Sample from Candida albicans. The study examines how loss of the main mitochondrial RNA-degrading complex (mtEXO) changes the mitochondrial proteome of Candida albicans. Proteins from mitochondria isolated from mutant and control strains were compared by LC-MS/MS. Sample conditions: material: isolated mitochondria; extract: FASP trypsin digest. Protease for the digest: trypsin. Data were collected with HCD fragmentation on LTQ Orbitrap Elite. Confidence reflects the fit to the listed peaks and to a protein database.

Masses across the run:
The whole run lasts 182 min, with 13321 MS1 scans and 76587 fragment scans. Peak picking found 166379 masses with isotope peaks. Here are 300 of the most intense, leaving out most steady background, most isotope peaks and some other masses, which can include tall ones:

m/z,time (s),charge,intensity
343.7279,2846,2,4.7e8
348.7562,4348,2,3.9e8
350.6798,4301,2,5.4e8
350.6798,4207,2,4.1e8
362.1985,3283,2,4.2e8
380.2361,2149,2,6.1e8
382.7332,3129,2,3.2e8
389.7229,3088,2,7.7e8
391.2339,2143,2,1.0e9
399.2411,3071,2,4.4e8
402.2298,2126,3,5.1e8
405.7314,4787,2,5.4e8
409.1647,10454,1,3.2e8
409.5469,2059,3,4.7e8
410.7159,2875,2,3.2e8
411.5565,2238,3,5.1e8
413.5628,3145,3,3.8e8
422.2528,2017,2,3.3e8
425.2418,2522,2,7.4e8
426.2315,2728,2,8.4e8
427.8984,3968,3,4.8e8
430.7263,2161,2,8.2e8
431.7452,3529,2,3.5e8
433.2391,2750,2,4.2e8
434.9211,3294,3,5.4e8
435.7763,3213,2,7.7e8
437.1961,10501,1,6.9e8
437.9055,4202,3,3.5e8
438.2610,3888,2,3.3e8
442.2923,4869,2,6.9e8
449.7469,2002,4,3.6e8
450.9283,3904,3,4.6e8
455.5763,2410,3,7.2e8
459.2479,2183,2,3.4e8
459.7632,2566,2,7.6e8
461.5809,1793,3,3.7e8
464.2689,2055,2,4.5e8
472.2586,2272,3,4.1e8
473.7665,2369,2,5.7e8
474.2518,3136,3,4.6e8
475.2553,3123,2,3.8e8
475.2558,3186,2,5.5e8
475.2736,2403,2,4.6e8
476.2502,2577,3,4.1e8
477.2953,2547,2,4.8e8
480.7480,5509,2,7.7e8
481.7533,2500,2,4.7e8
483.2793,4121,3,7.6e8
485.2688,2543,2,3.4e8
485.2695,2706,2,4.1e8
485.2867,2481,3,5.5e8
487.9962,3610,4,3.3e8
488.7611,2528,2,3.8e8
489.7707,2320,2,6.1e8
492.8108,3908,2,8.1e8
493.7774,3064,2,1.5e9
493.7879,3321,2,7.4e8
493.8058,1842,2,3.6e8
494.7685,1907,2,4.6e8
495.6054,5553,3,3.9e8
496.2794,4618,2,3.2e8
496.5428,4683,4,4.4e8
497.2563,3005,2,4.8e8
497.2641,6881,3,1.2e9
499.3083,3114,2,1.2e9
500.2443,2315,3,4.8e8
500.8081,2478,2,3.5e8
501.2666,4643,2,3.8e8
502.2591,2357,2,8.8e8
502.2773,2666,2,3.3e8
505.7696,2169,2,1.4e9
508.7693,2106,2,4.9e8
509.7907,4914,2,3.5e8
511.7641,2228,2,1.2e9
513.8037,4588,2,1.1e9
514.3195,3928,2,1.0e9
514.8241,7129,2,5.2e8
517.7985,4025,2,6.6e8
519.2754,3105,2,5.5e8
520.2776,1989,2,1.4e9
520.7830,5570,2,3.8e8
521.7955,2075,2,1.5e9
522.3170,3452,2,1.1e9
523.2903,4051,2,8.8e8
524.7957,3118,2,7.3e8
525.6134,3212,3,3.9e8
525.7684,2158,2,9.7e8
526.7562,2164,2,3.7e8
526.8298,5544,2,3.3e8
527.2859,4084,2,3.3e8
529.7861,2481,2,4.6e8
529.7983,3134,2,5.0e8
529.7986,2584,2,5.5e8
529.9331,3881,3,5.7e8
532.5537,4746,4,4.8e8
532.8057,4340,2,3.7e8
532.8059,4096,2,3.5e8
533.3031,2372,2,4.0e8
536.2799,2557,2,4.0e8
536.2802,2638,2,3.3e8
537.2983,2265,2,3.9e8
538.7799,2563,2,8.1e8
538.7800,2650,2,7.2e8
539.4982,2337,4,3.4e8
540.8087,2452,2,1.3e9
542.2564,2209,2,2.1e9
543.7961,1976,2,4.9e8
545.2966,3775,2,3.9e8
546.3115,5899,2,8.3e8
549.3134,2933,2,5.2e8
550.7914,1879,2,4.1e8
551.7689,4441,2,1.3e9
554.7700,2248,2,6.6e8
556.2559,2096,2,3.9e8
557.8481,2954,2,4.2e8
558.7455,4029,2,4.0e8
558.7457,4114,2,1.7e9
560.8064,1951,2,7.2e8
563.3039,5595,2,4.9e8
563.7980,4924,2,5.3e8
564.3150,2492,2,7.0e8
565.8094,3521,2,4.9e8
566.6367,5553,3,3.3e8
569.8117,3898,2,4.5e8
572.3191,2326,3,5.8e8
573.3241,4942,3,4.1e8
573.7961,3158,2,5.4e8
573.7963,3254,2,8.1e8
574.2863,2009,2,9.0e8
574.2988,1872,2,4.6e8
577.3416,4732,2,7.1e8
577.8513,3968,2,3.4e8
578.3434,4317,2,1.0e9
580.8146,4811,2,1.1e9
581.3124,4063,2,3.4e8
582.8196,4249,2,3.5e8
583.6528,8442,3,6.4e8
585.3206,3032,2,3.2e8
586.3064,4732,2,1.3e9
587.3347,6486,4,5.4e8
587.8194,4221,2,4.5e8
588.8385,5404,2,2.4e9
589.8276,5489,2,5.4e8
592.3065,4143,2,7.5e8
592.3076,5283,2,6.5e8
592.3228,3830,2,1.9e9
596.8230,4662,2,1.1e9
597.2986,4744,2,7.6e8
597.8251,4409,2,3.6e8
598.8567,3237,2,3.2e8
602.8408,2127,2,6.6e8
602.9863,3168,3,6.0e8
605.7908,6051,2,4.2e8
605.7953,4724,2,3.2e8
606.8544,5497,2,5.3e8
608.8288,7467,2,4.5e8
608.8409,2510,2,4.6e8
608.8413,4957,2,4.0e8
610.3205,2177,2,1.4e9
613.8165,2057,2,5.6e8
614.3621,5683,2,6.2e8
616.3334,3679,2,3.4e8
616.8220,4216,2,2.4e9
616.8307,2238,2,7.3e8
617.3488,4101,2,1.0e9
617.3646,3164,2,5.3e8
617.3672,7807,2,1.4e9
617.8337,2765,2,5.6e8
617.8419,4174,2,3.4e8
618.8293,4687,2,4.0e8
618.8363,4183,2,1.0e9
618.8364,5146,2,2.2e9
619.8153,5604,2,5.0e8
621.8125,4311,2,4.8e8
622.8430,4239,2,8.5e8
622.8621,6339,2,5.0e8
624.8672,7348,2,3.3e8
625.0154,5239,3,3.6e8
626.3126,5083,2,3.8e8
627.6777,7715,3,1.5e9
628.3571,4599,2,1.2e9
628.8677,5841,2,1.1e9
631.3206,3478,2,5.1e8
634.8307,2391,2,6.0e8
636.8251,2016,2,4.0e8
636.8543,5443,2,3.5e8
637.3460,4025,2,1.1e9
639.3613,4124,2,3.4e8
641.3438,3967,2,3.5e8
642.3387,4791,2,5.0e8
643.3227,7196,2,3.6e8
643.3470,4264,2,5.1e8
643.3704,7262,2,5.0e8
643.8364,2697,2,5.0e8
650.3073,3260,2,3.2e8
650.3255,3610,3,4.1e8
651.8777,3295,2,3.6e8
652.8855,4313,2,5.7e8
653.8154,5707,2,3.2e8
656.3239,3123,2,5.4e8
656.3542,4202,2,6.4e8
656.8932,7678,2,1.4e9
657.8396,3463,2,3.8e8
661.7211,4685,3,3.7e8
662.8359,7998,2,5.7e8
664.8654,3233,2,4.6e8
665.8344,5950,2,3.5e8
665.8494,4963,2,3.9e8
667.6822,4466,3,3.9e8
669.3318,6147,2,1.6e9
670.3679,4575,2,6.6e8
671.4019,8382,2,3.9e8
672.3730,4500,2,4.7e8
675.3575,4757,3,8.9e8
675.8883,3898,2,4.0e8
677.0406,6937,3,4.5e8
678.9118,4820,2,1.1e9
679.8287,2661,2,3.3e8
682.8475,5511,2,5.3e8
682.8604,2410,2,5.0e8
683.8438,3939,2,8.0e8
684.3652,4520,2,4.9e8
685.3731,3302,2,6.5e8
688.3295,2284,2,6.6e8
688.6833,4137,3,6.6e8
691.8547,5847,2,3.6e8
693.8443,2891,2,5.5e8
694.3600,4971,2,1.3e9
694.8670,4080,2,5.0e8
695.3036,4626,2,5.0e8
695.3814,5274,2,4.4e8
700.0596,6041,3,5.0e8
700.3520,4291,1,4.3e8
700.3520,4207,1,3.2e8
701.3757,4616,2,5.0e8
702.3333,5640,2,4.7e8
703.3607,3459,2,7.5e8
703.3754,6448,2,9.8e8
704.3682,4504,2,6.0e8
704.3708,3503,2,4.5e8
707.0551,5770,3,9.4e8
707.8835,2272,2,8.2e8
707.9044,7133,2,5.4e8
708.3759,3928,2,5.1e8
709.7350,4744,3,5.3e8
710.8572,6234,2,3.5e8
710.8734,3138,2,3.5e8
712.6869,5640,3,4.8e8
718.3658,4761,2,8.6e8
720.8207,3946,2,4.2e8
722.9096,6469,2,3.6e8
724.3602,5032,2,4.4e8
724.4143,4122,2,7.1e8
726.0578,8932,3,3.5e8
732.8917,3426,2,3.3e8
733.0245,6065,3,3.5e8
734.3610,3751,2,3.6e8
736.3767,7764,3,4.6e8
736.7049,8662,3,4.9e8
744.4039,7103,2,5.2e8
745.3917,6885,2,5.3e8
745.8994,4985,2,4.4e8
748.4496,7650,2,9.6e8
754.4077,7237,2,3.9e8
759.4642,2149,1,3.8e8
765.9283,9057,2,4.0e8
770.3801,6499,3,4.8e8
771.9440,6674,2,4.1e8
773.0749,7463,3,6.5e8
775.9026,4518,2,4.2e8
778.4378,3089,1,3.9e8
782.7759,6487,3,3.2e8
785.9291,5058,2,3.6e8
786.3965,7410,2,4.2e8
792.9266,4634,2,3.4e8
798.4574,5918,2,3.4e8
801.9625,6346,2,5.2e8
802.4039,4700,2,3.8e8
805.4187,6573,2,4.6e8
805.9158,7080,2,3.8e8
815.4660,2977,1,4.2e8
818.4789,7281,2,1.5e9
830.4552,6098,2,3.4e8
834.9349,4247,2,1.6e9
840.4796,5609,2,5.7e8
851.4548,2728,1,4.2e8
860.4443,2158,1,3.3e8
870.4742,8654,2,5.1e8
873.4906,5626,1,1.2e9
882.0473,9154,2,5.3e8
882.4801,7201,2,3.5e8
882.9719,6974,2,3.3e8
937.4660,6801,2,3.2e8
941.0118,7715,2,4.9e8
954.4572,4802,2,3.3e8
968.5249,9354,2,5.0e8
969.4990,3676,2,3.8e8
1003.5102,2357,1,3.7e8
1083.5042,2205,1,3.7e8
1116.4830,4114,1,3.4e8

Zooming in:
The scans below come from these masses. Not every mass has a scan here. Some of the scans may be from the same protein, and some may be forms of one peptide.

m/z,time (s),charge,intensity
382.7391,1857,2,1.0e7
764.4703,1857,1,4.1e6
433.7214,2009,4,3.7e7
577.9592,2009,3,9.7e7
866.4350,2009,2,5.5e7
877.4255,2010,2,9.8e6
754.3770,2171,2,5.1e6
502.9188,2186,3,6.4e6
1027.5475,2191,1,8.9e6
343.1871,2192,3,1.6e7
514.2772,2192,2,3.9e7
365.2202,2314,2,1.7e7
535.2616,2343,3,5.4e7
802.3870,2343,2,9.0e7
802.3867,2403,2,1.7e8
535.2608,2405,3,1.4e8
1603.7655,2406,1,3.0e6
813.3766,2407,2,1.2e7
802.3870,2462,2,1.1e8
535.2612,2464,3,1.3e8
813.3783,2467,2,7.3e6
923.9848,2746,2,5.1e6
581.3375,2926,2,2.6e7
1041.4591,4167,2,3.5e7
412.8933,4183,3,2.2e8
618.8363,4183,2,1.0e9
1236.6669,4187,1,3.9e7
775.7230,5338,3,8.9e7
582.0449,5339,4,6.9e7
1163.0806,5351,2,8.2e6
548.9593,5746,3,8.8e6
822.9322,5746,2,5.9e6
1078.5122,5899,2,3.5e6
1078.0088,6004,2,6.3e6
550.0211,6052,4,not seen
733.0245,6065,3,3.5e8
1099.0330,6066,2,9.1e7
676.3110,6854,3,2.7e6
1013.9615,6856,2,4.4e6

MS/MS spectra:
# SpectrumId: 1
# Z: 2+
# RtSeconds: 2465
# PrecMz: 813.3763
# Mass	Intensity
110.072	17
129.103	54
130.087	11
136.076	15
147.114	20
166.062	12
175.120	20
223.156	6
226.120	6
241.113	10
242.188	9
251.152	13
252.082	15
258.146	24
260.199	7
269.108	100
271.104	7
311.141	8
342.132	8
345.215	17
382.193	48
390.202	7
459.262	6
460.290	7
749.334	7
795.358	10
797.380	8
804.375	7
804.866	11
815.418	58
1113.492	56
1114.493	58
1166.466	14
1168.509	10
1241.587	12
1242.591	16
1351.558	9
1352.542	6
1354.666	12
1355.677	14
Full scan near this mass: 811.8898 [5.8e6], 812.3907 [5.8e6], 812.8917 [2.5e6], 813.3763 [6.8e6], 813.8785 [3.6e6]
Peak annotations: 129.103 y1-H2O, 130.087 y1-NH3, 136.076 imm. Y, 147.114 y1, 258.146 b3, 460.290 y4, 804.375 parent-H2O^2, 804.866 parent-NH3^2, 1166.466 b11, 1351.558 b13
Interpretation: SGLAEGYSYTDANKK with a sodium ion in place of a proton (+21.982 Da) (unlocalised), tentative

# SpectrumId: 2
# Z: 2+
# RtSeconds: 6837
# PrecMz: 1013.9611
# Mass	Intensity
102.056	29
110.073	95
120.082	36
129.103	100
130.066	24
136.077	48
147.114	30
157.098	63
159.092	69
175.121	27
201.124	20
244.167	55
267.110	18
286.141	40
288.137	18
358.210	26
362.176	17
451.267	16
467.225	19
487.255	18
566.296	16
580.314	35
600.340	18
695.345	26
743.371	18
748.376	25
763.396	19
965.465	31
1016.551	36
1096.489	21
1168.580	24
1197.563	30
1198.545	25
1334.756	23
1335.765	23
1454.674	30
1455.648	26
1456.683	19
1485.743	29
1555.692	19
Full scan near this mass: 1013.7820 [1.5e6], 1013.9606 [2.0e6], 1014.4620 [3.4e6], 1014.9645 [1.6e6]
Peak annotations: 102.056 imm. E, 129.103 a2, 136.077 imm. Y, 147.114 y1, 157.098 b2, 159.092 imm. W, 244.167 y2, 286.141 b3, 288.137 internal WT, 358.210 y3, 487.255 y4, 600.340 y5, 763.396 y6, 965.465 y8, 1197.563 y10, 1454.674 y12, 1555.692 y13
Interpretation: GVEWTEQTMSDYLENPK, firm

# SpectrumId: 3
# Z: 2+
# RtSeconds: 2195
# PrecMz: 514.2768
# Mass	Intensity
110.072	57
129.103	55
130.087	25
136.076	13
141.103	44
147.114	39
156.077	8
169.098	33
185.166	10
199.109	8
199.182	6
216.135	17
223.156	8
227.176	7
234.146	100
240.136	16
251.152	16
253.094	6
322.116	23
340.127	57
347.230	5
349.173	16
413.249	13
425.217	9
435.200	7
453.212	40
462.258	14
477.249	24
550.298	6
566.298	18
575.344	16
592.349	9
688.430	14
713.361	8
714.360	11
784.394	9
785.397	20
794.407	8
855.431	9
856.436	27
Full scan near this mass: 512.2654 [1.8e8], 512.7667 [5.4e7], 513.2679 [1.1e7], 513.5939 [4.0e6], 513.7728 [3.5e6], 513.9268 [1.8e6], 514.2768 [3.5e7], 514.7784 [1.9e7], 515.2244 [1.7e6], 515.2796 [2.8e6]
Peak annotations: 110.072 imm. H, 129.103 y1-H2O, 130.087 y1-NH3, 147.114 y1, 199.182 internal LI-CO, 216.135 y2-H2O, 223.156 internal HL-CO, 227.176 internal LI, 234.146 y2, 251.152 internal HL, 253.094 internal DH, 322.116 b3-H2O, 340.127 b3, 349.173 y3, 413.249 y7^2, 425.217 a4, 435.200 b4-H2O, 453.212 b4, 462.258 y4, 566.298 b5, 575.344 y5, 688.430 y6, 794.407 b7
Interpretation: SDHLIIDSK, firm

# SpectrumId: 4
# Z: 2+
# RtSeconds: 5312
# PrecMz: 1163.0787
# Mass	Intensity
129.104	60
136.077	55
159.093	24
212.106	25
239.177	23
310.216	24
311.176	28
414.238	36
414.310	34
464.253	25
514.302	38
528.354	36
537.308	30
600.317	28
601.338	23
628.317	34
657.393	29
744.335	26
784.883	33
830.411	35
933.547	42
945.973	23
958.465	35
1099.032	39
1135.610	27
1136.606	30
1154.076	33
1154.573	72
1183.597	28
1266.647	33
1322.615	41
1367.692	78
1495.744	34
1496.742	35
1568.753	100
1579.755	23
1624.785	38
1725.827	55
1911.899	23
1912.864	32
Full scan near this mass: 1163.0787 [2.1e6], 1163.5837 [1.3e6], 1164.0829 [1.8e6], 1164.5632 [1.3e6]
Peak annotations: 129.104 y1-H2O, 136.077 imm. Y, 159.093 imm. W, 212.106 internal NP, 414.238 b4, 414.310 y3, 528.354 y4, 600.317 b5, 657.393 y5, 830.411 b7, 933.547 y7, 958.465 b8, 1099.032 y18^2, 1135.610 y9, 1136.606 y9 isotope, 1154.076 parent-H2O^2, 1154.573 parent-NH3^2, 1266.647 y10, 1367.692 y11, 1495.744 y12, 1496.742 y12 isotope, 1624.785 y13, 1725.827 y14, 1911.899 y15
Interpretation: KGVEWTEQTMSDYLENPK[Trimethyl]K, good

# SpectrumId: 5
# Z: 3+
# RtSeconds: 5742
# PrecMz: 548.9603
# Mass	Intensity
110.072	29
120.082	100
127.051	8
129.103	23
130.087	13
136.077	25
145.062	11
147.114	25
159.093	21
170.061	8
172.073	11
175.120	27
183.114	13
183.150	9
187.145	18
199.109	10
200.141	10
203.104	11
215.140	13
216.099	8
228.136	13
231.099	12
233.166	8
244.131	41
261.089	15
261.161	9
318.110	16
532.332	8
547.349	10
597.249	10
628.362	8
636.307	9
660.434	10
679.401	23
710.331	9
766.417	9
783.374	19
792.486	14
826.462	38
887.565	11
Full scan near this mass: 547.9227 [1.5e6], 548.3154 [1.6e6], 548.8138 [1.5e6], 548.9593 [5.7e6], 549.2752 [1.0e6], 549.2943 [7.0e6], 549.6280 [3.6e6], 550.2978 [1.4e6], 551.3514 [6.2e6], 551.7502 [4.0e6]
Peak annotations: 110.072 imm. H, 120.082 imm. F, 175.120 y1, 200.141 a2, 228.136 b2, 532.332 y4, 679.401 y5, 792.486 y6
Interpretation: INTENGSHIFMILR, good

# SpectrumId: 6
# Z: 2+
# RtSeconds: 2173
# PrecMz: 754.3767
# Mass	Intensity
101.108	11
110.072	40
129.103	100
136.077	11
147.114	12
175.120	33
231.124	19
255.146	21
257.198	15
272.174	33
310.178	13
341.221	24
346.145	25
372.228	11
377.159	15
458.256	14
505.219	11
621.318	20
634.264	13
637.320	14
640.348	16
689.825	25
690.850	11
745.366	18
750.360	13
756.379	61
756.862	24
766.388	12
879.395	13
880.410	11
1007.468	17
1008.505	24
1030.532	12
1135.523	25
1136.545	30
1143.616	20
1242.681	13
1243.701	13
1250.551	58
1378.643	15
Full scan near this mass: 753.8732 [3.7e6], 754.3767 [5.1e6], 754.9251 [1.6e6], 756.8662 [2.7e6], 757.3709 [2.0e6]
Peak annotations: 101.108 a1, 136.077 imm. Y, 175.120 y1, 255.146 y2-NH3, 257.198 b2, 272.174 y2, 372.228 b3, 458.256 y3, 621.318 y4, 689.825 y10^2, 745.366 parent-NH3^2, 750.360 y5, 879.395 y6, 1007.468 y7, 1135.523 y8, 1250.551 y9, 1378.643 y10
Interpretation: KKDQQEEYWPR via the M+1 peak, firm

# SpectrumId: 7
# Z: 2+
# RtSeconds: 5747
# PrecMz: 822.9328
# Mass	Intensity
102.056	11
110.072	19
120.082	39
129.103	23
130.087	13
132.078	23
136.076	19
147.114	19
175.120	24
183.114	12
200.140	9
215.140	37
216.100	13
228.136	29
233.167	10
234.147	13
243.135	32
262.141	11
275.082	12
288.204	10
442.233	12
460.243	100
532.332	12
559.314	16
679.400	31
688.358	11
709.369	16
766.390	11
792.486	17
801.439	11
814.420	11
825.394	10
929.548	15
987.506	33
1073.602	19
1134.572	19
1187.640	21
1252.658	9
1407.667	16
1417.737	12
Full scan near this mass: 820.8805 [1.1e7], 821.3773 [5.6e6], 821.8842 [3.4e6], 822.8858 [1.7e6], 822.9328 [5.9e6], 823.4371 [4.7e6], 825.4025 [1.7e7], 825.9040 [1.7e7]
The same neutral mass as scan 5, at another charge and at about the same time. Shared peaks include scan 5's b2, y1, y4, y5 and y6.
Peak annotations: 102.056 imm. E, 110.072 imm. H, 120.082 imm. F, 175.120 y1, 200.140 a2, 228.136 b2, 288.204 y2, 532.332 y4, 679.400 y5, 709.369 y12^2, 766.390 y13^2, 792.486 y6, 814.420 parent-NH3^2, 929.548 y7, 1073.602 y9, 1187.640 y10, 1417.737 y12
Interpretation: INTENGSHIFMILR, firm

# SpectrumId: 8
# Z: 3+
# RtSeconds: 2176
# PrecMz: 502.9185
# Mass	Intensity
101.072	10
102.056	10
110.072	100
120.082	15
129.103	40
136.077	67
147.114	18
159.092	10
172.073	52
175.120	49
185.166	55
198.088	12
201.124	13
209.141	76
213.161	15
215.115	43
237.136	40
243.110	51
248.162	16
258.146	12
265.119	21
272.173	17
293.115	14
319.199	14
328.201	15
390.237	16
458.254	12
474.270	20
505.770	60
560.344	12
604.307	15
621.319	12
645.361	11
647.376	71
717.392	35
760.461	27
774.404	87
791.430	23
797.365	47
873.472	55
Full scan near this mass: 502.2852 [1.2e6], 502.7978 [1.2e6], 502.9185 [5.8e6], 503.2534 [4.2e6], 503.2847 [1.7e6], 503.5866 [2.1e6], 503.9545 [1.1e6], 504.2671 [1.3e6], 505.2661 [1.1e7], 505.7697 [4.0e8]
Peak annotations: 101.072 imm. Q, 102.056 imm. E, 129.103 b2^2, 136.077 imm. Y, 159.092 imm. W, 175.120 y1, 272.173 y2, 458.254 y3, 621.319 y4
Interpretation: KKDQQEEYWPR, firm

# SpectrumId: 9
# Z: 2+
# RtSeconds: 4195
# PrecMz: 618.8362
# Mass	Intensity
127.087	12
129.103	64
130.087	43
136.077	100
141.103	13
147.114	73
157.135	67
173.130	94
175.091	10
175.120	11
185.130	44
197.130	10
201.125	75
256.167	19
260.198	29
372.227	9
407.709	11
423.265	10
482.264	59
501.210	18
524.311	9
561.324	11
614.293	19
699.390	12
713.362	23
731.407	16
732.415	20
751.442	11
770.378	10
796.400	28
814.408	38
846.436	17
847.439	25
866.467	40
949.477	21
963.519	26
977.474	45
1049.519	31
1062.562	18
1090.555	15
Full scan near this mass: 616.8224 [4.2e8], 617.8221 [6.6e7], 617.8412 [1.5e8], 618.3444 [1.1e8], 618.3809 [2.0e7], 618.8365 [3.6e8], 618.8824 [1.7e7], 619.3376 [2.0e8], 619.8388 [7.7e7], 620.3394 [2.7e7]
Peak annotations: 129.103 y1-H2O, 130.087 y1-NH3, 136.077 imm. Y, 147.114 y1, 260.198 y2, 407.709 b7^2, 423.265 y3, 501.210 b4, 524.311 y4, 561.324 y9^2, 614.293 b5, 713.362 b6, 796.400 b7-H2O, 814.408 b7, 949.477 a8, 977.474 b8, 1062.562 a9, 1090.555 b9
Interpretation: DRNDLVTYLK, firm

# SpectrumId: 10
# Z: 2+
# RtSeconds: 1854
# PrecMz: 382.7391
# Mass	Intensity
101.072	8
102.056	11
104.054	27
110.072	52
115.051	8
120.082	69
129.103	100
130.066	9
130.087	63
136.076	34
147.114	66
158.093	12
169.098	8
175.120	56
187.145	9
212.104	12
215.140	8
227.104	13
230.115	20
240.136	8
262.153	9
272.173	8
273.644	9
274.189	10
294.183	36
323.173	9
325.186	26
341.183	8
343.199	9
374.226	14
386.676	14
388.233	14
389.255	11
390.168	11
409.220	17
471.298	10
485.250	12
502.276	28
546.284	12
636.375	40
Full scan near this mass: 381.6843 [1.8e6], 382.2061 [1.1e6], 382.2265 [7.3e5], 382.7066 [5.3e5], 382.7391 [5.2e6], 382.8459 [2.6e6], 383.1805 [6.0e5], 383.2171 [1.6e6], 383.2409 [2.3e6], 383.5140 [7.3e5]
Peak annotations: 120.082 imm. F, 129.103 y1-H2O, 130.087 y1-NH3, 147.114 y1, 169.098 b2-NH3, 212.104 internal GAT-H2O, 230.115 internal GAT, 240.136 b3-NH3, 294.183 y2, 341.183 b4-NH3, 343.199 internal GATL, 374.226 parent-NH3^2, 389.255 y3-H2O, 471.298 b5, 636.375 y6
Interpretation: KGATLFK, firm

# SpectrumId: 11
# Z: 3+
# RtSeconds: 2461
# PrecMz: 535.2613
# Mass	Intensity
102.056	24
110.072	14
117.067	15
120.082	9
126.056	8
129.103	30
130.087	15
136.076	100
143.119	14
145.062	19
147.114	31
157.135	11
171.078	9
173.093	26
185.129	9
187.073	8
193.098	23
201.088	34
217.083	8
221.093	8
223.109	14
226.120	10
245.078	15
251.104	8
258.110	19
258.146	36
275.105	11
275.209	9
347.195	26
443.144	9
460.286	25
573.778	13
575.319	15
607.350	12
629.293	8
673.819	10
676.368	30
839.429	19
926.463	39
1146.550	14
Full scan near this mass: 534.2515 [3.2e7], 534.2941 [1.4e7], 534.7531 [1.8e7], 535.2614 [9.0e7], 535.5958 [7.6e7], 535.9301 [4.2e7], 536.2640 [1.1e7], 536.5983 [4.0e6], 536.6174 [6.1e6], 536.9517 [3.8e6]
Peak annotations: 102.056 imm. E, 117.067 a2, 129.103 y1-H2O, 130.087 y1-NH3, 136.076 imm. Y, 145.062 b2, 147.114 y1, 157.135 internal LA-CO, 173.093 internal AE-CO, 185.129 internal LA, 187.073 internal EG, 193.098 internal GY-CO, 201.088 internal AE, 217.083 internal TD, 221.093 internal GY, 223.109 internal YS-CO, 251.104 internal YS, 258.110 internal AEG, 258.146 b3, 275.209 y2, 460.286 y4, 573.778 y10^2, 575.319 y5, 629.293 y11-H2O^2, 673.819 y12^2, 676.368 y6, 839.429 y7, 926.463 y8, 1146.550 y10
Interpretation: SGLAEGYSYTDANKK, firm

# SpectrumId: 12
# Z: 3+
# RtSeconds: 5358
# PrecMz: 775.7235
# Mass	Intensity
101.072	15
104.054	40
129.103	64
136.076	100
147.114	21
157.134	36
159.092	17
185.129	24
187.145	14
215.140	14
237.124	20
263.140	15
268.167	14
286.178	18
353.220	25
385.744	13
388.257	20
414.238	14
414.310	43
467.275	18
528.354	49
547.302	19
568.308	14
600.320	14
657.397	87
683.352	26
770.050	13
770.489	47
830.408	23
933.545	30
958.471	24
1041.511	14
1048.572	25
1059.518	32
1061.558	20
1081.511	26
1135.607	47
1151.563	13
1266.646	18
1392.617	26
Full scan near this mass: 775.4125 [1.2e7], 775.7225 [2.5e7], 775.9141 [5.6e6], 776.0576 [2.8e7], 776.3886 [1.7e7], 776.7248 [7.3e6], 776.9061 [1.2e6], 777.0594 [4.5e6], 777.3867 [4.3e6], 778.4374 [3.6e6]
The same neutral mass as scan 4, in a different charge state. The peaks in common include scan 4's b7, b8, y3, y4, y5, y7, y9 and y10.
Peak annotations: 101.072 imm. Q, 104.054 imm. M, 129.103 y1-H2O, 136.076 imm. Y, 147.114 y1, 159.092 imm. W, 268.167 b3-NH3, 385.744 y6^2, 414.238 b4, 414.310 y3, 467.275 y7^2, 528.354 y4, 568.308 y9^2, 600.320 b5, 657.397 y5, 683.352 b6-H2O, 770.050 parent-NH3^3, 770.489 y6, 830.408 b7, 933.545 y7, 958.471 b8, 1041.511 b9-H2O, 1048.572 y8, 1059.518 b9, 1081.511 b18-NH3^2, 1135.607 y9, 1266.646 y10, 1392.617 b12
Interpretation: KGVEWTEQTMSDYLENPK[Trimethyl]K, good

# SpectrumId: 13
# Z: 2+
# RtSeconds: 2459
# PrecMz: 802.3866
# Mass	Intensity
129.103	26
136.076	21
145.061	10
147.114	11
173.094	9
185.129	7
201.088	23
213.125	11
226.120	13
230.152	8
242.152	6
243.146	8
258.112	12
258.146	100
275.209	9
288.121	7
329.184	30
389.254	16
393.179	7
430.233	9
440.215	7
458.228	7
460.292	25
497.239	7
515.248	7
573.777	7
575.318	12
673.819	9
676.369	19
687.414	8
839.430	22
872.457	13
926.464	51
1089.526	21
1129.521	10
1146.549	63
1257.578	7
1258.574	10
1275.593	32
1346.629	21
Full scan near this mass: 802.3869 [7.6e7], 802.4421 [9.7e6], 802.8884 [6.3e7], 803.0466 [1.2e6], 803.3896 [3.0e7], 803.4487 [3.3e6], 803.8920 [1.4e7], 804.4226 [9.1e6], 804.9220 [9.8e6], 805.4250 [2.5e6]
The same neutral mass as scan 11, in a different charge state and at about the same time. Shared peaks include scan 11's y4, y5, y6, y7, y8, y10, y10^2 and y12^2.
Peak annotations: 129.103 y1-H2O, 136.076 imm. Y, 145.061 b2, 147.114 y1, 173.094 internal AE-CO, 185.129 internal LA, 201.088 internal AE, 230.152 a3, 242.152 internal GLA, 243.146 internal NK, 258.112 internal AEG, 258.146 b3, 275.209 y2, 288.121 internal TDA, 329.184 b4, 389.254 y3, 430.233 a5, 440.215 b5-H2O, 458.228 b5, 460.292 y4, 497.239 b6-H2O, 515.248 b6, 573.777 y10^2, 575.318 y5, 673.819 y12^2, 676.369 y6, 839.430 y7, 926.464 y8, 1089.526 y9, 1129.521 y10-NH3, 1146.549 y10, 1257.578 y11-H2O, 1258.574 y11-NH3, 1275.593 y11, 1346.629 y12
Interpretation: SGLAEGYSYTDANKK, firm

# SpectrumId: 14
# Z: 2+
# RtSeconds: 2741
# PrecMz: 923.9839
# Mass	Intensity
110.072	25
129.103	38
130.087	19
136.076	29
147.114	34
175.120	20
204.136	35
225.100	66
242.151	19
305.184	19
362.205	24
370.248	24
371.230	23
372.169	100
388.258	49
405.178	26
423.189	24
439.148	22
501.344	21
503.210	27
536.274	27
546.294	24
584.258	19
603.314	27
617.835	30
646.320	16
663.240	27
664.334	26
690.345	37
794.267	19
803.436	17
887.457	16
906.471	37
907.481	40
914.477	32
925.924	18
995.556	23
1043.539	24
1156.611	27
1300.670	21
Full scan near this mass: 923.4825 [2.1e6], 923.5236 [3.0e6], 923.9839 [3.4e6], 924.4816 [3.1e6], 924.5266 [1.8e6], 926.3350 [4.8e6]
Peak annotations: 110.072 imm. H, 129.103 y1-H2O, 130.087 y1-NH3, 147.114 y1, 371.230 y3-NH3, 388.258 y3, 584.258 b5-H2O, 995.556 y8
Interpretation: [Acetyl]-SELTELHPHHHVQIK, tentative

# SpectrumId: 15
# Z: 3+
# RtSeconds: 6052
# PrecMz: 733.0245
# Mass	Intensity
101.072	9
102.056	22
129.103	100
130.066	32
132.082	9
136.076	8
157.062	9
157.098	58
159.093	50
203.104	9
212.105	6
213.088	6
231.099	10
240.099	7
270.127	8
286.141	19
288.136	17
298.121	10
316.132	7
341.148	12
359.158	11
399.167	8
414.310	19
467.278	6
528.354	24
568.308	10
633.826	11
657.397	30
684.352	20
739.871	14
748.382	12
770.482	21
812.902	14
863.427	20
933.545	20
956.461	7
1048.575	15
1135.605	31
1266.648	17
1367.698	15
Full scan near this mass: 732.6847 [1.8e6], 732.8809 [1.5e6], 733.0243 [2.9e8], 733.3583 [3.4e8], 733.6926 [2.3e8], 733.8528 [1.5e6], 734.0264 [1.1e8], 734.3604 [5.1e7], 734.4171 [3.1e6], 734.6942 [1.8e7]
Compared with scan 4, the neutral mass is about 128.09 Da lighter. The peaks in common include that scan's y3, y4, y5, y7, y9, y10 and y11. Moved by the same mass: scan 4's b4 to 286.141 (b3 here).
Peak annotations: 101.072 imm. Q, 102.056 imm. E, 129.103 a2, 136.076 imm. Y, 157.098 b2, 159.093 imm. W, 203.104 internal TE-CO, 212.105 internal NP, 213.088 internal TE-H2O, 231.099 internal TE, 270.127 internal WT-H2O, 286.141 b3, 288.136 internal WT, 298.121 internal EW-H2O, 316.132 internal EW, 341.148 internal ENP, 359.158 internal TEQ, 414.310 y3, 467.278 y7^2, 528.354 y4, 568.308 y9^2, 633.826 y10^2, 657.397 y5, 684.352 y11^2, 739.871 y12-NH3^2, 748.382 y12^2, 770.482 y6, 812.902 y13^2, 863.427 y14^2, 933.545 y7, 956.461 y15^2, 1048.575 y8, 1135.605 y9, 1266.648 y10, 1367.698 y11
Interpretation: GVEWTEQTMSDYLENPK[Trimethyl]K, good

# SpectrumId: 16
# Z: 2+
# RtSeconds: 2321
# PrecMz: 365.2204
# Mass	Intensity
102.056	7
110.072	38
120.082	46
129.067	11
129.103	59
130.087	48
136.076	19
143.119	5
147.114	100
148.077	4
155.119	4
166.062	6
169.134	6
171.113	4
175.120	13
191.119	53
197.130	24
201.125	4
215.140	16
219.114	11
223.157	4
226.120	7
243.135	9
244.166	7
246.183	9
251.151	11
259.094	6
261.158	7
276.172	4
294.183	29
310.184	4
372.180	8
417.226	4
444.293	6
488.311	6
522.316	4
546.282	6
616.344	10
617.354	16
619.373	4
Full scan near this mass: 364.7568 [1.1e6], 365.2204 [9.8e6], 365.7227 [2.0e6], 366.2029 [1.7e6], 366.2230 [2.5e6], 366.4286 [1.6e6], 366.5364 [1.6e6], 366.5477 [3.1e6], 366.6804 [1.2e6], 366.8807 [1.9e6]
Peak annotations: 143.119 a2, 171.113 b2, 175.120 y1, 444.293 y4, 616.344 y6
Interpretation: IGDLVGR, tentative; or LGNAINK, speculative
Another sequence also explains some of the peaks.

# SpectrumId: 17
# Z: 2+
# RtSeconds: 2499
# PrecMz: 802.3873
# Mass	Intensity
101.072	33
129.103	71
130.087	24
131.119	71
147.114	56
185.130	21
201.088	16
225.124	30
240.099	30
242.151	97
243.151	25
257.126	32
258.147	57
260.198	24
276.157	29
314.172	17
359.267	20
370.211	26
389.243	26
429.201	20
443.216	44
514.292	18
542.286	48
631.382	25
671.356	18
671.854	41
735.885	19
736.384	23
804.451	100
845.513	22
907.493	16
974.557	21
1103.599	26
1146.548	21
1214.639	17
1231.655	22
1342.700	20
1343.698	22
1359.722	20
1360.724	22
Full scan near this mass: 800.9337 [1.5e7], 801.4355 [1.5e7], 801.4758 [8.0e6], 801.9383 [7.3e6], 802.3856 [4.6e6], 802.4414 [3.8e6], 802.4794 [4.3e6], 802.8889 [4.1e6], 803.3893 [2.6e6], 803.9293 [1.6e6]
Same precursor as scan 13. Recurring here: scan 13's b3, y1 and y10.
Peak annotations: 129.103 y1-H2O, 130.087 y1-NH3, 147.114 y1, 258.147 b3, 1146.548 y10
Interpretation: SGLAEGYSYTDANKK, tentative
Probable second peptide in the scan: LQQQEETINKLEK (2+, m/z 800.93): 242.151 b2, 276.157 y2, 370.211 b3, 389.243 y3, 845.513 y7, 974.557 y8, 1103.599 y9, 1231.655 y10

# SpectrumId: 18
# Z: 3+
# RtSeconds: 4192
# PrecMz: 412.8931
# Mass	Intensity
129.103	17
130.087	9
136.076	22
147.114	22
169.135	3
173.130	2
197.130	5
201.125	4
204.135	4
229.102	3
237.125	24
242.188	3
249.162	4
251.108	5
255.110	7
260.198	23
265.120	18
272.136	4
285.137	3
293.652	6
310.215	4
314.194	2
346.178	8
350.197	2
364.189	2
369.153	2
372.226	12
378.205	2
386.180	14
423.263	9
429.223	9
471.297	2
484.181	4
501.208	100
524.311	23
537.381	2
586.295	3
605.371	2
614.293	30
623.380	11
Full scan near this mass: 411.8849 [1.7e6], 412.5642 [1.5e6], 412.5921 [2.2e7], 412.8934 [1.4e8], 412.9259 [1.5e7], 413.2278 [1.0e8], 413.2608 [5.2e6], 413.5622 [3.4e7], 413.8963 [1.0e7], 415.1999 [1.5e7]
The same neutral mass as scan 9, in a different charge state and at about the same time. Shared peaks include scan 9's b4, b5, y1, y2, y3 and y4.
Peak annotations: 129.103 y1-H2O, 130.087 y1-NH3, 136.076 imm. Y, 147.114 y1, 173.130 internal VT-CO, 201.125 internal VT, 237.125 internal TY-CO, 242.188 y2-H2O, 251.108 b4^2, 255.110 b2-NH3, 260.198 y2, 265.120 internal TY, 272.136 b2, 346.178 internal VTY-H2O, 364.189 internal VTY, 369.153 b3-NH3, 378.205 internal TYL, 386.180 b3, 423.263 y3, 484.181 b4-NH3, 501.208 b4, 524.311 y4, 586.295 a5, 605.371 y5-H2O, 614.293 b5, 623.380 y5
Interpretation: DRNDLVTYLK, firm

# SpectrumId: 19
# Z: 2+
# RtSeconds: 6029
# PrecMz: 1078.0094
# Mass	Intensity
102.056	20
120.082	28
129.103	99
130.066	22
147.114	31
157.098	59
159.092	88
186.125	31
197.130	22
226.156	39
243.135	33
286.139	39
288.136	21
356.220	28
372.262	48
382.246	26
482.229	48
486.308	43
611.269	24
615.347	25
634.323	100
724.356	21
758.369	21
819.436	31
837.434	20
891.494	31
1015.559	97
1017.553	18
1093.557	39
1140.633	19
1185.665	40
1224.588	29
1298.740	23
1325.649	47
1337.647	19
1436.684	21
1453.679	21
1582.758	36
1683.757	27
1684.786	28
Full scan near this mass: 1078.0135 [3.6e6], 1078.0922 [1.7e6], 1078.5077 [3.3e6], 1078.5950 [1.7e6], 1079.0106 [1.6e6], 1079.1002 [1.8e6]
Compared with scan 15, this peptide measures about 42.05 Da lighter. The peaks in common include that scan's b2 and b3. Shifted by that mass: scan 15's y3 to 372.262, y4 to 486.308, y5 to 615.347, y7 to 891.494, y9 to 1093.557.
Peak annotations: 102.056 imm. E, 129.103 a2, 147.114 y1, 157.098 b2, 159.092 imm. W, 226.156 internal PK, 243.135 internal LE, 286.139 b3, 288.136 internal WT, 372.262 y3, 486.308 y4, 615.347 y5, 891.494 y7, 1093.557 y9, 1224.588 y10, 1325.649 y11, 1436.684 y12-NH3, 1453.679 y12, 1582.758 y13
Interpretation: GVEWTEQTMSDYLENPKK, firm

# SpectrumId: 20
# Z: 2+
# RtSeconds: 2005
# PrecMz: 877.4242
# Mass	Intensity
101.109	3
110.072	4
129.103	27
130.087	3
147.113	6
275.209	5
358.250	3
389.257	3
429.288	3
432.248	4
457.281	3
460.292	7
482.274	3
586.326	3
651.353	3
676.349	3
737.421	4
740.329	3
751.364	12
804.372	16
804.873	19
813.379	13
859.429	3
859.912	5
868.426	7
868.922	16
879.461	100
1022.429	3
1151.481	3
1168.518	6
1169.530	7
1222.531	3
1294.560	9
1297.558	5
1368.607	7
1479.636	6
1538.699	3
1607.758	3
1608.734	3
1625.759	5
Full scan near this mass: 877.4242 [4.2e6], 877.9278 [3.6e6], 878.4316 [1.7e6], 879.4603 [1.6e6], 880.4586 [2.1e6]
Compared with scan 11, the neutral mass is about 150.07 Da heavier. Shared peaks include that scan's y1, y2 and y4.
Peak annotations: 101.109 a1, 129.103 y1-H2O, 130.087 y1-NH3, 147.113 y1, 275.209 y2, 389.257 y3, 457.281 b5, 460.292 y4, 586.326 b6, 740.329 b14^2, 804.372 b15^2, 804.873 y15-NH3^2, 813.379 y15^2, 868.426 parent-H2O^2, 868.922 parent-NH3^2, 1151.481 y10-NH3, 1168.518 y10, 1169.530 y10 isotope, 1294.560 b12, 1297.558 y11, 1368.607 y12, 1479.636 b14, 1538.699 y14, 1607.758 b15, 1608.734 y15-NH3, 1625.759 y15
Interpretation: KSGLAEGYSYTDANKK, carrying a sodium ion in place of a proton (+21.982 Da) at an undetermined site, good

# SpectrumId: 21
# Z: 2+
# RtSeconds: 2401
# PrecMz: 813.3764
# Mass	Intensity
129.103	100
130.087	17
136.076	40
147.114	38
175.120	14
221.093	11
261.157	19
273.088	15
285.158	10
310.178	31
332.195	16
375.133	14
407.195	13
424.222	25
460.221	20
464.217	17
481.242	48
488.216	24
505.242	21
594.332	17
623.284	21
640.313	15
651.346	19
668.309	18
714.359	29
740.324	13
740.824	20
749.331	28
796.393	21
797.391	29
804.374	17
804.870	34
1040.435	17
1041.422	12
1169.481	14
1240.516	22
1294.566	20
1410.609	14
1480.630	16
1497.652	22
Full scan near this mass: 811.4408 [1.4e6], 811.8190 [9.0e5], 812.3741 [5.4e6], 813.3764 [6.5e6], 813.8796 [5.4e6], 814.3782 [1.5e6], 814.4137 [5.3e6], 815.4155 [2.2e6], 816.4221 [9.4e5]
Compared with scan 20, the neutral mass is about 128.10 Da lighter. Shared peaks include scan 20's b12, b14^2 and y1. Shifted by that mass: that scan's y3 to 261.157 (y2 here), y4 to 332.195 (y3 here), y10 to 1040.435 (y9 here), y11 to 1169.481 (y10 here), y12 to 1240.516 (y11 here).
Peak annotations: 129.103 y1-H2O, 130.087 y1-NH3, 136.076 imm. Y, 147.114 y1, 221.093 internal GY, 261.157 y2, 332.195 y3, 740.324 b14^2, 740.824 y14-NH3^2, 749.331 y14^2, 804.374 parent-H2O^2, 804.870 parent-NH3^2, 1040.435 y9, 1169.481 y10, 1240.516 y11, 1294.566 b12, 1410.609 y13, 1480.630 y14-NH3, 1497.652 y14
Interpretation: KSGLAEGYSYTDANK + a sodium ion in place of a proton (+21.982 Da) (site open), good

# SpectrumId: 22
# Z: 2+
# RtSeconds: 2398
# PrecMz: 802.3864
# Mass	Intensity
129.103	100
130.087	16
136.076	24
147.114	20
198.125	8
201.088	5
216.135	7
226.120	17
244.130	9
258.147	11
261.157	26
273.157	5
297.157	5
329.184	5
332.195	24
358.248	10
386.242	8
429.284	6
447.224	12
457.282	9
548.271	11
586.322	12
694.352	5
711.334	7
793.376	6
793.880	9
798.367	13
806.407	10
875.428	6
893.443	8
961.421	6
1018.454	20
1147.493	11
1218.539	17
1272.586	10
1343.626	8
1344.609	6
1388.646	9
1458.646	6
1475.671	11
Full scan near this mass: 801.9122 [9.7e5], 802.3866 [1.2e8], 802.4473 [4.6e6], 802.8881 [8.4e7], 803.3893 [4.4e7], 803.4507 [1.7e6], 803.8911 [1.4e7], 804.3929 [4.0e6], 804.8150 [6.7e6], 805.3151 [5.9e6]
Against scan 21, this peptide measures about 21.98 Da lighter. The peaks in common include scan 21's y1, y2 and y3. Moved by the same mass: that scan's b12 to 1272.586, y9 to 1018.454, y10 to 1147.493, y11 to 1218.539, y13 to 1388.646.
Peak annotations: 129.103 y1-H2O, 130.087 y1-NH3, 136.076 imm. Y, 147.114 y1, 198.125 b2-H2O, 201.088 internal AE, 216.135 b2, 244.130 y2-NH3, 258.147 internal SGL, 261.157 y2, 273.157 b3, 329.184 internal SGLA, 332.195 y3, 358.248 a4, 386.242 b4, 429.284 a5, 447.224 y4, 457.282 b5, 548.271 y5, 586.322 b6, 711.334 y6, 793.376 parent-H2O^2, 793.880 parent-NH3^2, 798.367 y7, 806.407 b8, 875.428 b9-H2O, 893.443 b9, 961.421 y8, 1018.454 y9, 1147.493 y10, 1218.539 y11, 1272.586 b12, 1343.626 b13, 1388.646 y13, 1458.646 y14-NH3, 1475.671 y14
Interpretation: KSGLAEGYSYTDANK, firm

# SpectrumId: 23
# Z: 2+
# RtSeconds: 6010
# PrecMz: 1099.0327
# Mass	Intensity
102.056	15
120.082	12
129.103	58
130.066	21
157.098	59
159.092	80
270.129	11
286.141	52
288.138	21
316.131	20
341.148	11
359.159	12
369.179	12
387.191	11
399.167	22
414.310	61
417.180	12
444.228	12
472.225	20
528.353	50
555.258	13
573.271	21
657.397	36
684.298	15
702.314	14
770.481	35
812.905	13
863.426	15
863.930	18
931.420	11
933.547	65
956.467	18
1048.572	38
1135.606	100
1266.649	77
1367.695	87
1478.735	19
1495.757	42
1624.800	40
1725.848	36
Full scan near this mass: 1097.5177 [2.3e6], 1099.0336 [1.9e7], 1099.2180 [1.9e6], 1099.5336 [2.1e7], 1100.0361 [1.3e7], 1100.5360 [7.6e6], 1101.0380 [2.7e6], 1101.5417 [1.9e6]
The same neutral mass as scan 15, at another charge. Shared peaks include scan 15's y7, y8, y9, y10, y11, y13^2, y14^2 and y15^2.
Peak annotations: 102.056 imm. E, 129.103 a2, 157.098 b2, 159.092 imm. W, 286.141 b3, 288.138 internal WT, 316.131 internal EW, 341.148 internal ENP, 359.159 internal TEQ, 399.167 internal EWT-H2O, 414.310 y3, 417.180 internal EWT, 444.228 a4, 472.225 b4, 528.353 y4, 555.258 b5-H2O, 573.271 b5, 657.397 y5, 684.298 b6-H2O, 702.314 b6, 770.481 y6, 812.905 y13^2, 863.426 y14^2, 863.930 y14^2 isotope, 931.420 b8, 933.547 y7, 956.467 y15^2, 1048.572 y8, 1135.606 y9, 1266.649 y10, 1367.695 y11, 1478.735 y12-NH3, 1495.757 y12, 1624.800 y13, 1725.848 y14
Interpretation: GVEWTEQTMSDYLENPK[Trimethyl]K, good

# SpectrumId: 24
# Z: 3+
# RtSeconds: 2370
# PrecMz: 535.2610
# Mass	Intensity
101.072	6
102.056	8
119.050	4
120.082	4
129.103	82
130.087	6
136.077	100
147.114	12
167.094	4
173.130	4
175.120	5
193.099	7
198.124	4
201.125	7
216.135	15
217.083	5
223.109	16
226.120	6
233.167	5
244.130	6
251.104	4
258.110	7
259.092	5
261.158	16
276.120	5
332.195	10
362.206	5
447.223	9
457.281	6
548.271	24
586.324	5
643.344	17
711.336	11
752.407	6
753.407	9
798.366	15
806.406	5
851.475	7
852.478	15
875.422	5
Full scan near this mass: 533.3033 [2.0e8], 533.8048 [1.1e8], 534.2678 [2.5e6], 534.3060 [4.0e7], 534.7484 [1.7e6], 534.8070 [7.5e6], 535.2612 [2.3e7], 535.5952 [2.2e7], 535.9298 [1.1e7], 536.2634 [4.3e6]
The same neutral mass as scan 22, in a different charge state and at about the same time. Recurring here: that scan's b8, y1, y2, y3, y4, y5, y6 and y7.
Peak annotations: 102.056 imm. E, 129.103 y1-H2O, 130.087 y1-NH3, 136.077 imm. Y, 147.114 y1, 198.124 b2-H2O, 216.135 b2, 217.083 internal TD, 223.109 internal YS-CO, 244.130 y2-NH3, 251.104 internal YS, 258.110 internal AEG, 261.158 y2, 332.195 y3, 447.223 y4, 457.281 b5, 548.271 y5, 586.324 b6, 643.344 b7, 711.336 y6, 798.366 y7, 806.406 b8
Interpretation: KSGLAEGYSYTDANK, firm

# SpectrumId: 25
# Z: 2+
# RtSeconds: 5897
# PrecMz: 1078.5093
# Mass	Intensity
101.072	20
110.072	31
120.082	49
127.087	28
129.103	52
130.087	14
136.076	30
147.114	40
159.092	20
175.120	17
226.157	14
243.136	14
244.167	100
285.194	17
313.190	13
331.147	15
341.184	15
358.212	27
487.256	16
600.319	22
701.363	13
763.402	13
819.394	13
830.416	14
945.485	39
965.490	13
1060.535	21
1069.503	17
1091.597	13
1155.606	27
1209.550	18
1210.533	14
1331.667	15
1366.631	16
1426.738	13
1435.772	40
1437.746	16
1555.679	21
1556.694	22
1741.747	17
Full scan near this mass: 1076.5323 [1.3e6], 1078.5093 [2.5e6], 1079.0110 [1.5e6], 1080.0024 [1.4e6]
Peak annotations: 101.072 imm. Q, 129.103 y1-H2O, 130.087 y1-NH3, 136.076 imm. Y, 147.114 y1, 159.092 imm. W, 226.157 y2-H2O, 243.136 internal LE, 244.167 y2, 285.194 b3, 341.184 y3-NH3, 358.212 y3, 487.256 y4, 600.319 b5, 701.363 b6, 763.402 y6, 830.416 b7, 1069.503 parent-NH3^2, 1555.679 b13, 1556.694 b13 isotope
Interpretation: KGVEWTEQTMSDYLENPK via the M+1 peak, firm

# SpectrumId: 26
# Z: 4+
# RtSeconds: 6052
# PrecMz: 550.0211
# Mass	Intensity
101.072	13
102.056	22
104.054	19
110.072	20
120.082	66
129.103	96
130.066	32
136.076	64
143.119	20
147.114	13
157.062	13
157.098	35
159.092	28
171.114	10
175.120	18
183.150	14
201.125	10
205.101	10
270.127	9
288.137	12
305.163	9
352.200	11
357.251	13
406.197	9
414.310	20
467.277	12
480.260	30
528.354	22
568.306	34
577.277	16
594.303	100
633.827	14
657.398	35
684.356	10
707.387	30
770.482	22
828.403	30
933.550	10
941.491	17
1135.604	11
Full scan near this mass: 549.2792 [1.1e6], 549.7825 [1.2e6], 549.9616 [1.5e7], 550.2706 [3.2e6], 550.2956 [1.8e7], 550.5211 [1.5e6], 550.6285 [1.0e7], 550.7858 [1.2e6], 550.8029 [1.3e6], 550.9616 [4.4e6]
The same neutral mass as scan 15, in a different charge state and at about the same time. The peaks in common include that scan's y5, y6, y7, y7^2, y9, y9^2, y10^2 and y11^2.
Peak annotations: 101.072 imm. Q, 102.056 imm. E, 104.054 imm. M, 129.103 a2, 136.076 imm. Y, 147.114 y1, 157.098 b2, 159.092 imm. W, 270.127 internal WT-H2O, 288.137 internal WT, 406.197 internal YLE, 414.310 y3, 467.277 y7^2, 528.354 y4, 568.306 y9^2, 633.827 y10^2, 657.398 y5, 684.356 y11^2, 770.482 y6, 933.550 y7, 1135.604 y9
Interpretation: GVEWTEQTMSDYLENPK[Trimethyl]K, good

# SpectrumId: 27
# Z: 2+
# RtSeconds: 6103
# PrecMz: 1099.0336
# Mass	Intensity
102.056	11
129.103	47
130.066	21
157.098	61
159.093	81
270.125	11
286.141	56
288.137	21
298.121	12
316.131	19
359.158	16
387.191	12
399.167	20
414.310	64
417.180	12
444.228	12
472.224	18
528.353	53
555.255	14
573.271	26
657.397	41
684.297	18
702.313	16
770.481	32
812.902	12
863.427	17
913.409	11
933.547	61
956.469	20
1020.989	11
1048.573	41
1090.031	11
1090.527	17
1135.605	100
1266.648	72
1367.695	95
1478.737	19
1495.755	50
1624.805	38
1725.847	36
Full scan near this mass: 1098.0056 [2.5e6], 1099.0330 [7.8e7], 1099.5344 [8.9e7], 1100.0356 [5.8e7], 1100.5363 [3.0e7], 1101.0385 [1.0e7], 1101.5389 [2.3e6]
The same neutral mass as scan 15, in a different charge state. Recurring here: scan 15's y7, y8, y9, y10, y11, y13^2, y14^2 and y15^2.
Peak annotations: 102.056 imm. E, 129.103 a2, 157.098 b2, 159.093 imm. W, 270.125 internal WT-H2O, 286.141 b3, 288.137 internal WT, 298.121 internal EW-H2O, 316.131 internal EW, 359.158 internal TEQ, 399.167 internal EWT-H2O, 414.310 y3, 417.180 internal EWT, 444.228 a4, 472.224 b4, 528.353 y4, 555.255 b5-H2O, 573.271 b5, 657.397 y5, 684.297 b6-H2O, 702.313 b6, 770.481 y6, 812.902 y13^2, 863.427 y14^2, 913.409 b8-H2O, 933.547 y7, 956.469 y15^2, 1020.989 y16^2, 1048.573 y8, 1090.031 parent-H2O^2, 1090.527 parent-NH3^2, 1135.605 y9, 1266.648 y10, 1367.695 y11, 1478.737 y12-NH3, 1495.755 y12, 1624.805 y13, 1725.847 y14
Interpretation: GVEWTEQTMSDYLENPK[Trimethyl]K, good

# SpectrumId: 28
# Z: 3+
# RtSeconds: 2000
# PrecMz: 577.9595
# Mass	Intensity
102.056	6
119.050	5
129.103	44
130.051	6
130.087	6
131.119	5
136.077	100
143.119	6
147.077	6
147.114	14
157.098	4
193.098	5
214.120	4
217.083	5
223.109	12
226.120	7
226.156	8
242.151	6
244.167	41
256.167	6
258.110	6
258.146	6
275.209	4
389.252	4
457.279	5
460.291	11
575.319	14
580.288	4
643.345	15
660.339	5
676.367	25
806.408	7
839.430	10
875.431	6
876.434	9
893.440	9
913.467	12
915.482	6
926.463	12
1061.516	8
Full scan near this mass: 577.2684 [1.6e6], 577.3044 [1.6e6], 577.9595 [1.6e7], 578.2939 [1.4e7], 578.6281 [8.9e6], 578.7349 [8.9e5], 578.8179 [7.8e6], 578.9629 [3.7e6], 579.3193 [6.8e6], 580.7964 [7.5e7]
Relative to scan 20, the neutral mass is about 21.98 Da lighter. Recurring here: scan 20's b5, y1, y2, y3 and y4.
Peak annotations: 102.056 imm. E, 129.103 y1-H2O, 130.087 y1-NH3, 136.077 imm. Y, 147.114 y1, 217.083 internal TD, 242.151 internal GLA, 258.110 internal AEG, 258.146 internal SGL, 275.209 y2, 389.252 y3, 457.279 b5, 460.291 y4, 575.319 y5, 643.345 b7, 676.367 y6, 806.408 b8, 839.430 y7, 875.431 b9-H2O, 893.440 b9, 926.463 y8
Interpretation: KSGLAEGYSYTDANKK, firm

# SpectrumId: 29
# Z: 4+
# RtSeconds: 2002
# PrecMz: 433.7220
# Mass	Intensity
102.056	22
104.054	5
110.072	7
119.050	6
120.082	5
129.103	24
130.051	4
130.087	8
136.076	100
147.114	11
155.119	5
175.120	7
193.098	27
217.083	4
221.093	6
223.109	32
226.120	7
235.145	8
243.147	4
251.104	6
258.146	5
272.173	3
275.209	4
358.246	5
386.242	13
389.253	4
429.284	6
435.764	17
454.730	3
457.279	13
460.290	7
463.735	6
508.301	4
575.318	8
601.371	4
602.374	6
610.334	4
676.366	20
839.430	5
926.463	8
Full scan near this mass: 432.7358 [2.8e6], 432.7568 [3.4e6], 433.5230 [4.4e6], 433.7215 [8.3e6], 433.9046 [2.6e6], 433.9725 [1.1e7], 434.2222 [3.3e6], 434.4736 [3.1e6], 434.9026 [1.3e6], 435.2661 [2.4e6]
The same neutral mass as scan 28, in a different charge state and at about the same time. The peaks in common include that scan's y1, y2, y3, y4, y5, y6, y7 and y8.
Peak annotations: 102.056 imm. E, 129.103 y1-H2O, 130.087 y1-NH3, 136.076 imm. Y, 147.114 y1, 193.098 internal GY-CO, 217.083 internal TD, 221.093 internal GY, 223.109 internal YS-CO, 243.147 internal NK, 251.104 internal YS, 258.146 internal SGL, 275.209 y2, 358.246 a4, 386.242 b4, 389.253 y3, 429.284 a5, 454.730 y8-H2O^2, 457.279 b5, 460.290 y4, 463.735 y8^2, 575.318 y5, 676.366 y6, 839.430 y7, 926.463 y8
Interpretation: KSGLAEGYSYTDANKK, firm

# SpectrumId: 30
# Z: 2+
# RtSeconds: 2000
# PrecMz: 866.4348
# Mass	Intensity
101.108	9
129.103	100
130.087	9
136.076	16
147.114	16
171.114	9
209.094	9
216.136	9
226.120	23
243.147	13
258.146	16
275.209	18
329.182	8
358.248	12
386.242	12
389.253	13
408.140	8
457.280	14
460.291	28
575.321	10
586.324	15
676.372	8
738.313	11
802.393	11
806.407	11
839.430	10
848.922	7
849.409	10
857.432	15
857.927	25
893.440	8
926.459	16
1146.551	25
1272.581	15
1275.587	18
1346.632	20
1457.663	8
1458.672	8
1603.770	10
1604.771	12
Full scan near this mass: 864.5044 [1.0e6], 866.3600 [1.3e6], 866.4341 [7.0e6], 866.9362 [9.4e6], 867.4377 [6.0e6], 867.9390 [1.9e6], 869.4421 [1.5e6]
Same neutral mass as scan 28, in a different charge state and at about the same time. Recurring here: scan 28's y1, y2, y3, y4, y5, y6, y7 and y8.
Peak annotations: 101.108 a1, 129.103 y1-H2O, 130.087 y1-NH3, 136.076 imm. Y, 147.114 y1, 171.114 internal GL, 216.136 b2, 243.147 internal NK, 258.146 internal SGL, 275.209 y2, 329.182 internal SGLA, 358.248 a4, 386.242 b4, 389.253 y3, 457.280 b5, 460.291 y4, 575.321 y5, 586.324 b6, 676.372 y6, 802.393 y15^2, 806.407 b8, 839.430 y7, 857.432 parent-H2O^2, 857.927 parent-NH3^2, 893.440 b9, 926.459 y8, 1146.551 y10, 1272.581 b12, 1275.587 y11, 1346.632 y12, 1457.663 b14, 1458.672 b14 isotope, 1603.770 y15, 1604.771 y15 isotope
Interpretation: KSGLAEGYSYTDANKK, firm

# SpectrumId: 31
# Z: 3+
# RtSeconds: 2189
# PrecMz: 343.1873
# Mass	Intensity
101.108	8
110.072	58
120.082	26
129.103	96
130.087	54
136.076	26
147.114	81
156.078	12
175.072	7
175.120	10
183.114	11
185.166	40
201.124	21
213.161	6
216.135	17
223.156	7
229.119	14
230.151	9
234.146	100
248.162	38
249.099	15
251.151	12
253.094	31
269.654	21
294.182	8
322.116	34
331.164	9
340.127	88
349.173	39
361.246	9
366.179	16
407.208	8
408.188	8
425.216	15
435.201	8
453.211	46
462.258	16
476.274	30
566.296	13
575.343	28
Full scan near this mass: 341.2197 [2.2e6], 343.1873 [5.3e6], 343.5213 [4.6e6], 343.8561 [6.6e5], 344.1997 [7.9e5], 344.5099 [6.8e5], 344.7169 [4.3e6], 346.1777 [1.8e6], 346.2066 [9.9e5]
Same neutral mass as scan 3, at another charge and at about the same time. The peaks in common include scan 3's b3, b4, b5, y1, y2, y3, y4 and y5.
Peak annotations: 101.108 imm. K, 110.072 imm. H, 129.103 y1-H2O, 130.087 y1-NH3, 147.114 y1, 175.072 a2, 201.124 internal ID-CO, 216.135 y2-H2O, 223.156 internal HL-CO, 229.119 internal ID, 234.146 y2, 251.151 internal HL, 253.094 internal DH, 322.116 b3-H2O, 331.164 y3-H2O, 340.127 b3, 349.173 y3, 366.179 internal DHL, 425.216 a4, 435.201 b4-H2O, 453.211 b4, 462.258 y4, 566.296 b5, 575.343 y5
Interpretation: SDHLIIDSK, firm

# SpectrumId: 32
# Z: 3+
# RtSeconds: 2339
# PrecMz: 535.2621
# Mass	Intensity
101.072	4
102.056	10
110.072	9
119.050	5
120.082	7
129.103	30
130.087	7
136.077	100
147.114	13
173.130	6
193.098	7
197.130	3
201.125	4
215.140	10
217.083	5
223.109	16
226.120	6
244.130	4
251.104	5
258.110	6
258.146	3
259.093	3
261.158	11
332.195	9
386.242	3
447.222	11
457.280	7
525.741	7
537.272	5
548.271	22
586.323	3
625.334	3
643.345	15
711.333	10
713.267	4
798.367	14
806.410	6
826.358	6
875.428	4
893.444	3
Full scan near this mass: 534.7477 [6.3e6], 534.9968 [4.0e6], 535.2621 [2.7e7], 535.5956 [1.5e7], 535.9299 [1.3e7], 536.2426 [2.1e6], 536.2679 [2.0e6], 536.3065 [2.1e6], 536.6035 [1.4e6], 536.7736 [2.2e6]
Same precursor as scan 24. The peaks in common include scan 24's b8, y1, y2, y3, y4, y5, y6 and y7.
Peak annotations: 102.056 imm. E, 129.103 y1-H2O, 130.087 y1-NH3, 136.077 imm. Y, 147.114 y1, 217.083 internal TD, 223.109 internal YS-CO, 244.130 y2-NH3, 251.104 internal YS, 258.110 internal AEG, 258.146 internal SGL, 261.158 y2, 332.195 y3, 386.242 b4, 447.222 y4, 457.280 b5, 548.271 y5, 586.323 b6, 625.334 b7-H2O, 643.345 b7, 711.333 y6, 798.367 y7, 806.410 b8, 875.428 b9-H2O, 893.444 b9
Interpretation: KSGLAEGYSYTDANK, firm

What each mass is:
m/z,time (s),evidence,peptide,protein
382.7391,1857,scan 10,KGATLFK,CYC1
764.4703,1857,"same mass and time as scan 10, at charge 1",KGATLFK,CYC1
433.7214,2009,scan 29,KSGLAEGYSYTDANKK,CYC1
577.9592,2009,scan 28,KSGLAEGYSYTDANKK,CYC1
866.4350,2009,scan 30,KSGLAEGYSYTDANKK,CYC1
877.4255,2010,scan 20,"KSGLAEGYSYTDANKK and a sodium ion in place of a proton (+21.982 Da), position not fixed by the fragments",CYC1
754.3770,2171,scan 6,KKDQQEEYWPR via the M+1 peak,SBA1
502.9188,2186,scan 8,KKDQQEEYWPR,SBA1
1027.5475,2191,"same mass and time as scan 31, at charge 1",SDHLIIDSK,SBA1
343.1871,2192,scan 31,SDHLIIDSK,SBA1
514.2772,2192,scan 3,SDHLIIDSK,SBA1
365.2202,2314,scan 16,IGDLVGR (uncertain),"HGT3, if the peptide is right"
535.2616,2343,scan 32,KSGLAEGYSYTDANK,CYC1
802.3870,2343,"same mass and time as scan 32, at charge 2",KSGLAEGYSYTDANK,CYC1
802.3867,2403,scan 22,KSGLAEGYSYTDANK,CYC1
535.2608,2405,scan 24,KSGLAEGYSYTDANK,CYC1
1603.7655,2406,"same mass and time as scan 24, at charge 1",KSGLAEGYSYTDANK,CYC1
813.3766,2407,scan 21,KSGLAEGYSYTDANK with a sodium ion in place of a proton (+21.982 Da); the site is not settled,CYC1
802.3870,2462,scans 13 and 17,SGLAEGYSYTDANKK,CYC1
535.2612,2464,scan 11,SGLAEGYSYTDANKK,CYC1
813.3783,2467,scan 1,SGLAEGYSYTDANKK with a sodium ion in place of a proton (+21.982 Da) (unlocalised) (only a guess),"CYC1, if the peptide is right"
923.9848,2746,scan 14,[Acetyl]-SELTELHPHHHVQIK (uncertain),"HGT3, if the peptide is right"
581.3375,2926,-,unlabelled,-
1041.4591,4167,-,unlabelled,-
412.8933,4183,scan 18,DRNDLVTYLK,CYC1
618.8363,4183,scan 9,DRNDLVTYLK,CYC1
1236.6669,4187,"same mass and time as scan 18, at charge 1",DRNDLVTYLK,CYC1
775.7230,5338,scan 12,KGVEWTEQTMSDYLENPK[Trimethyl]K,CYC1
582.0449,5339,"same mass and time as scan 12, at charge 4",KGVEWTEQTMSDYLENPK[Trimethyl]K,CYC1
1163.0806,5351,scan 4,KGVEWTEQTMSDYLENPK[Trimethyl]K,CYC1
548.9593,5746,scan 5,INTENGSHIFMILR,SBA1
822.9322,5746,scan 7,INTENGSHIFMILR,SBA1
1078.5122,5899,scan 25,KGVEWTEQTMSDYLENPK via the M+1 peak,CYC1
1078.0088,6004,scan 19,GVEWTEQTMSDYLENPKK,CYC1
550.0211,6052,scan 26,GVEWTEQTMSDYLENPK[Trimethyl]K,CYC1
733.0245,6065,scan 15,GVEWTEQTMSDYLENPK[Trimethyl]K,CYC1
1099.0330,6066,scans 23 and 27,GVEWTEQTMSDYLENPK[Trimethyl]K,CYC1
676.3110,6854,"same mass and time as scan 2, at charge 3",GVEWTEQTMSDYLENPK,CYC1
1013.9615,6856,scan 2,GVEWTEQTMSDYLENPK,CYC1

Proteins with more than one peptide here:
- Scans 2, 4, 9, 10, 11, 12, 13, 15, 18, 19, 20, 21, 22, 23, 24, 25, 26, 27, 28, 29, 30 and 32: 9 peptides of Cytochrome c (CYC1, P53698). These scans cover residues 12-18, 46-80 and 97-106 of its 110 residues. Scans 1 and 17 may belong here too.
- Scans 3, 5, 6, 7, 8 and 31: 3 peptides of Hsp90 cochaperone (SBA1, A0A1D8PQ94). These scans cover residues 45-53 and 81-105 of its 221 residues.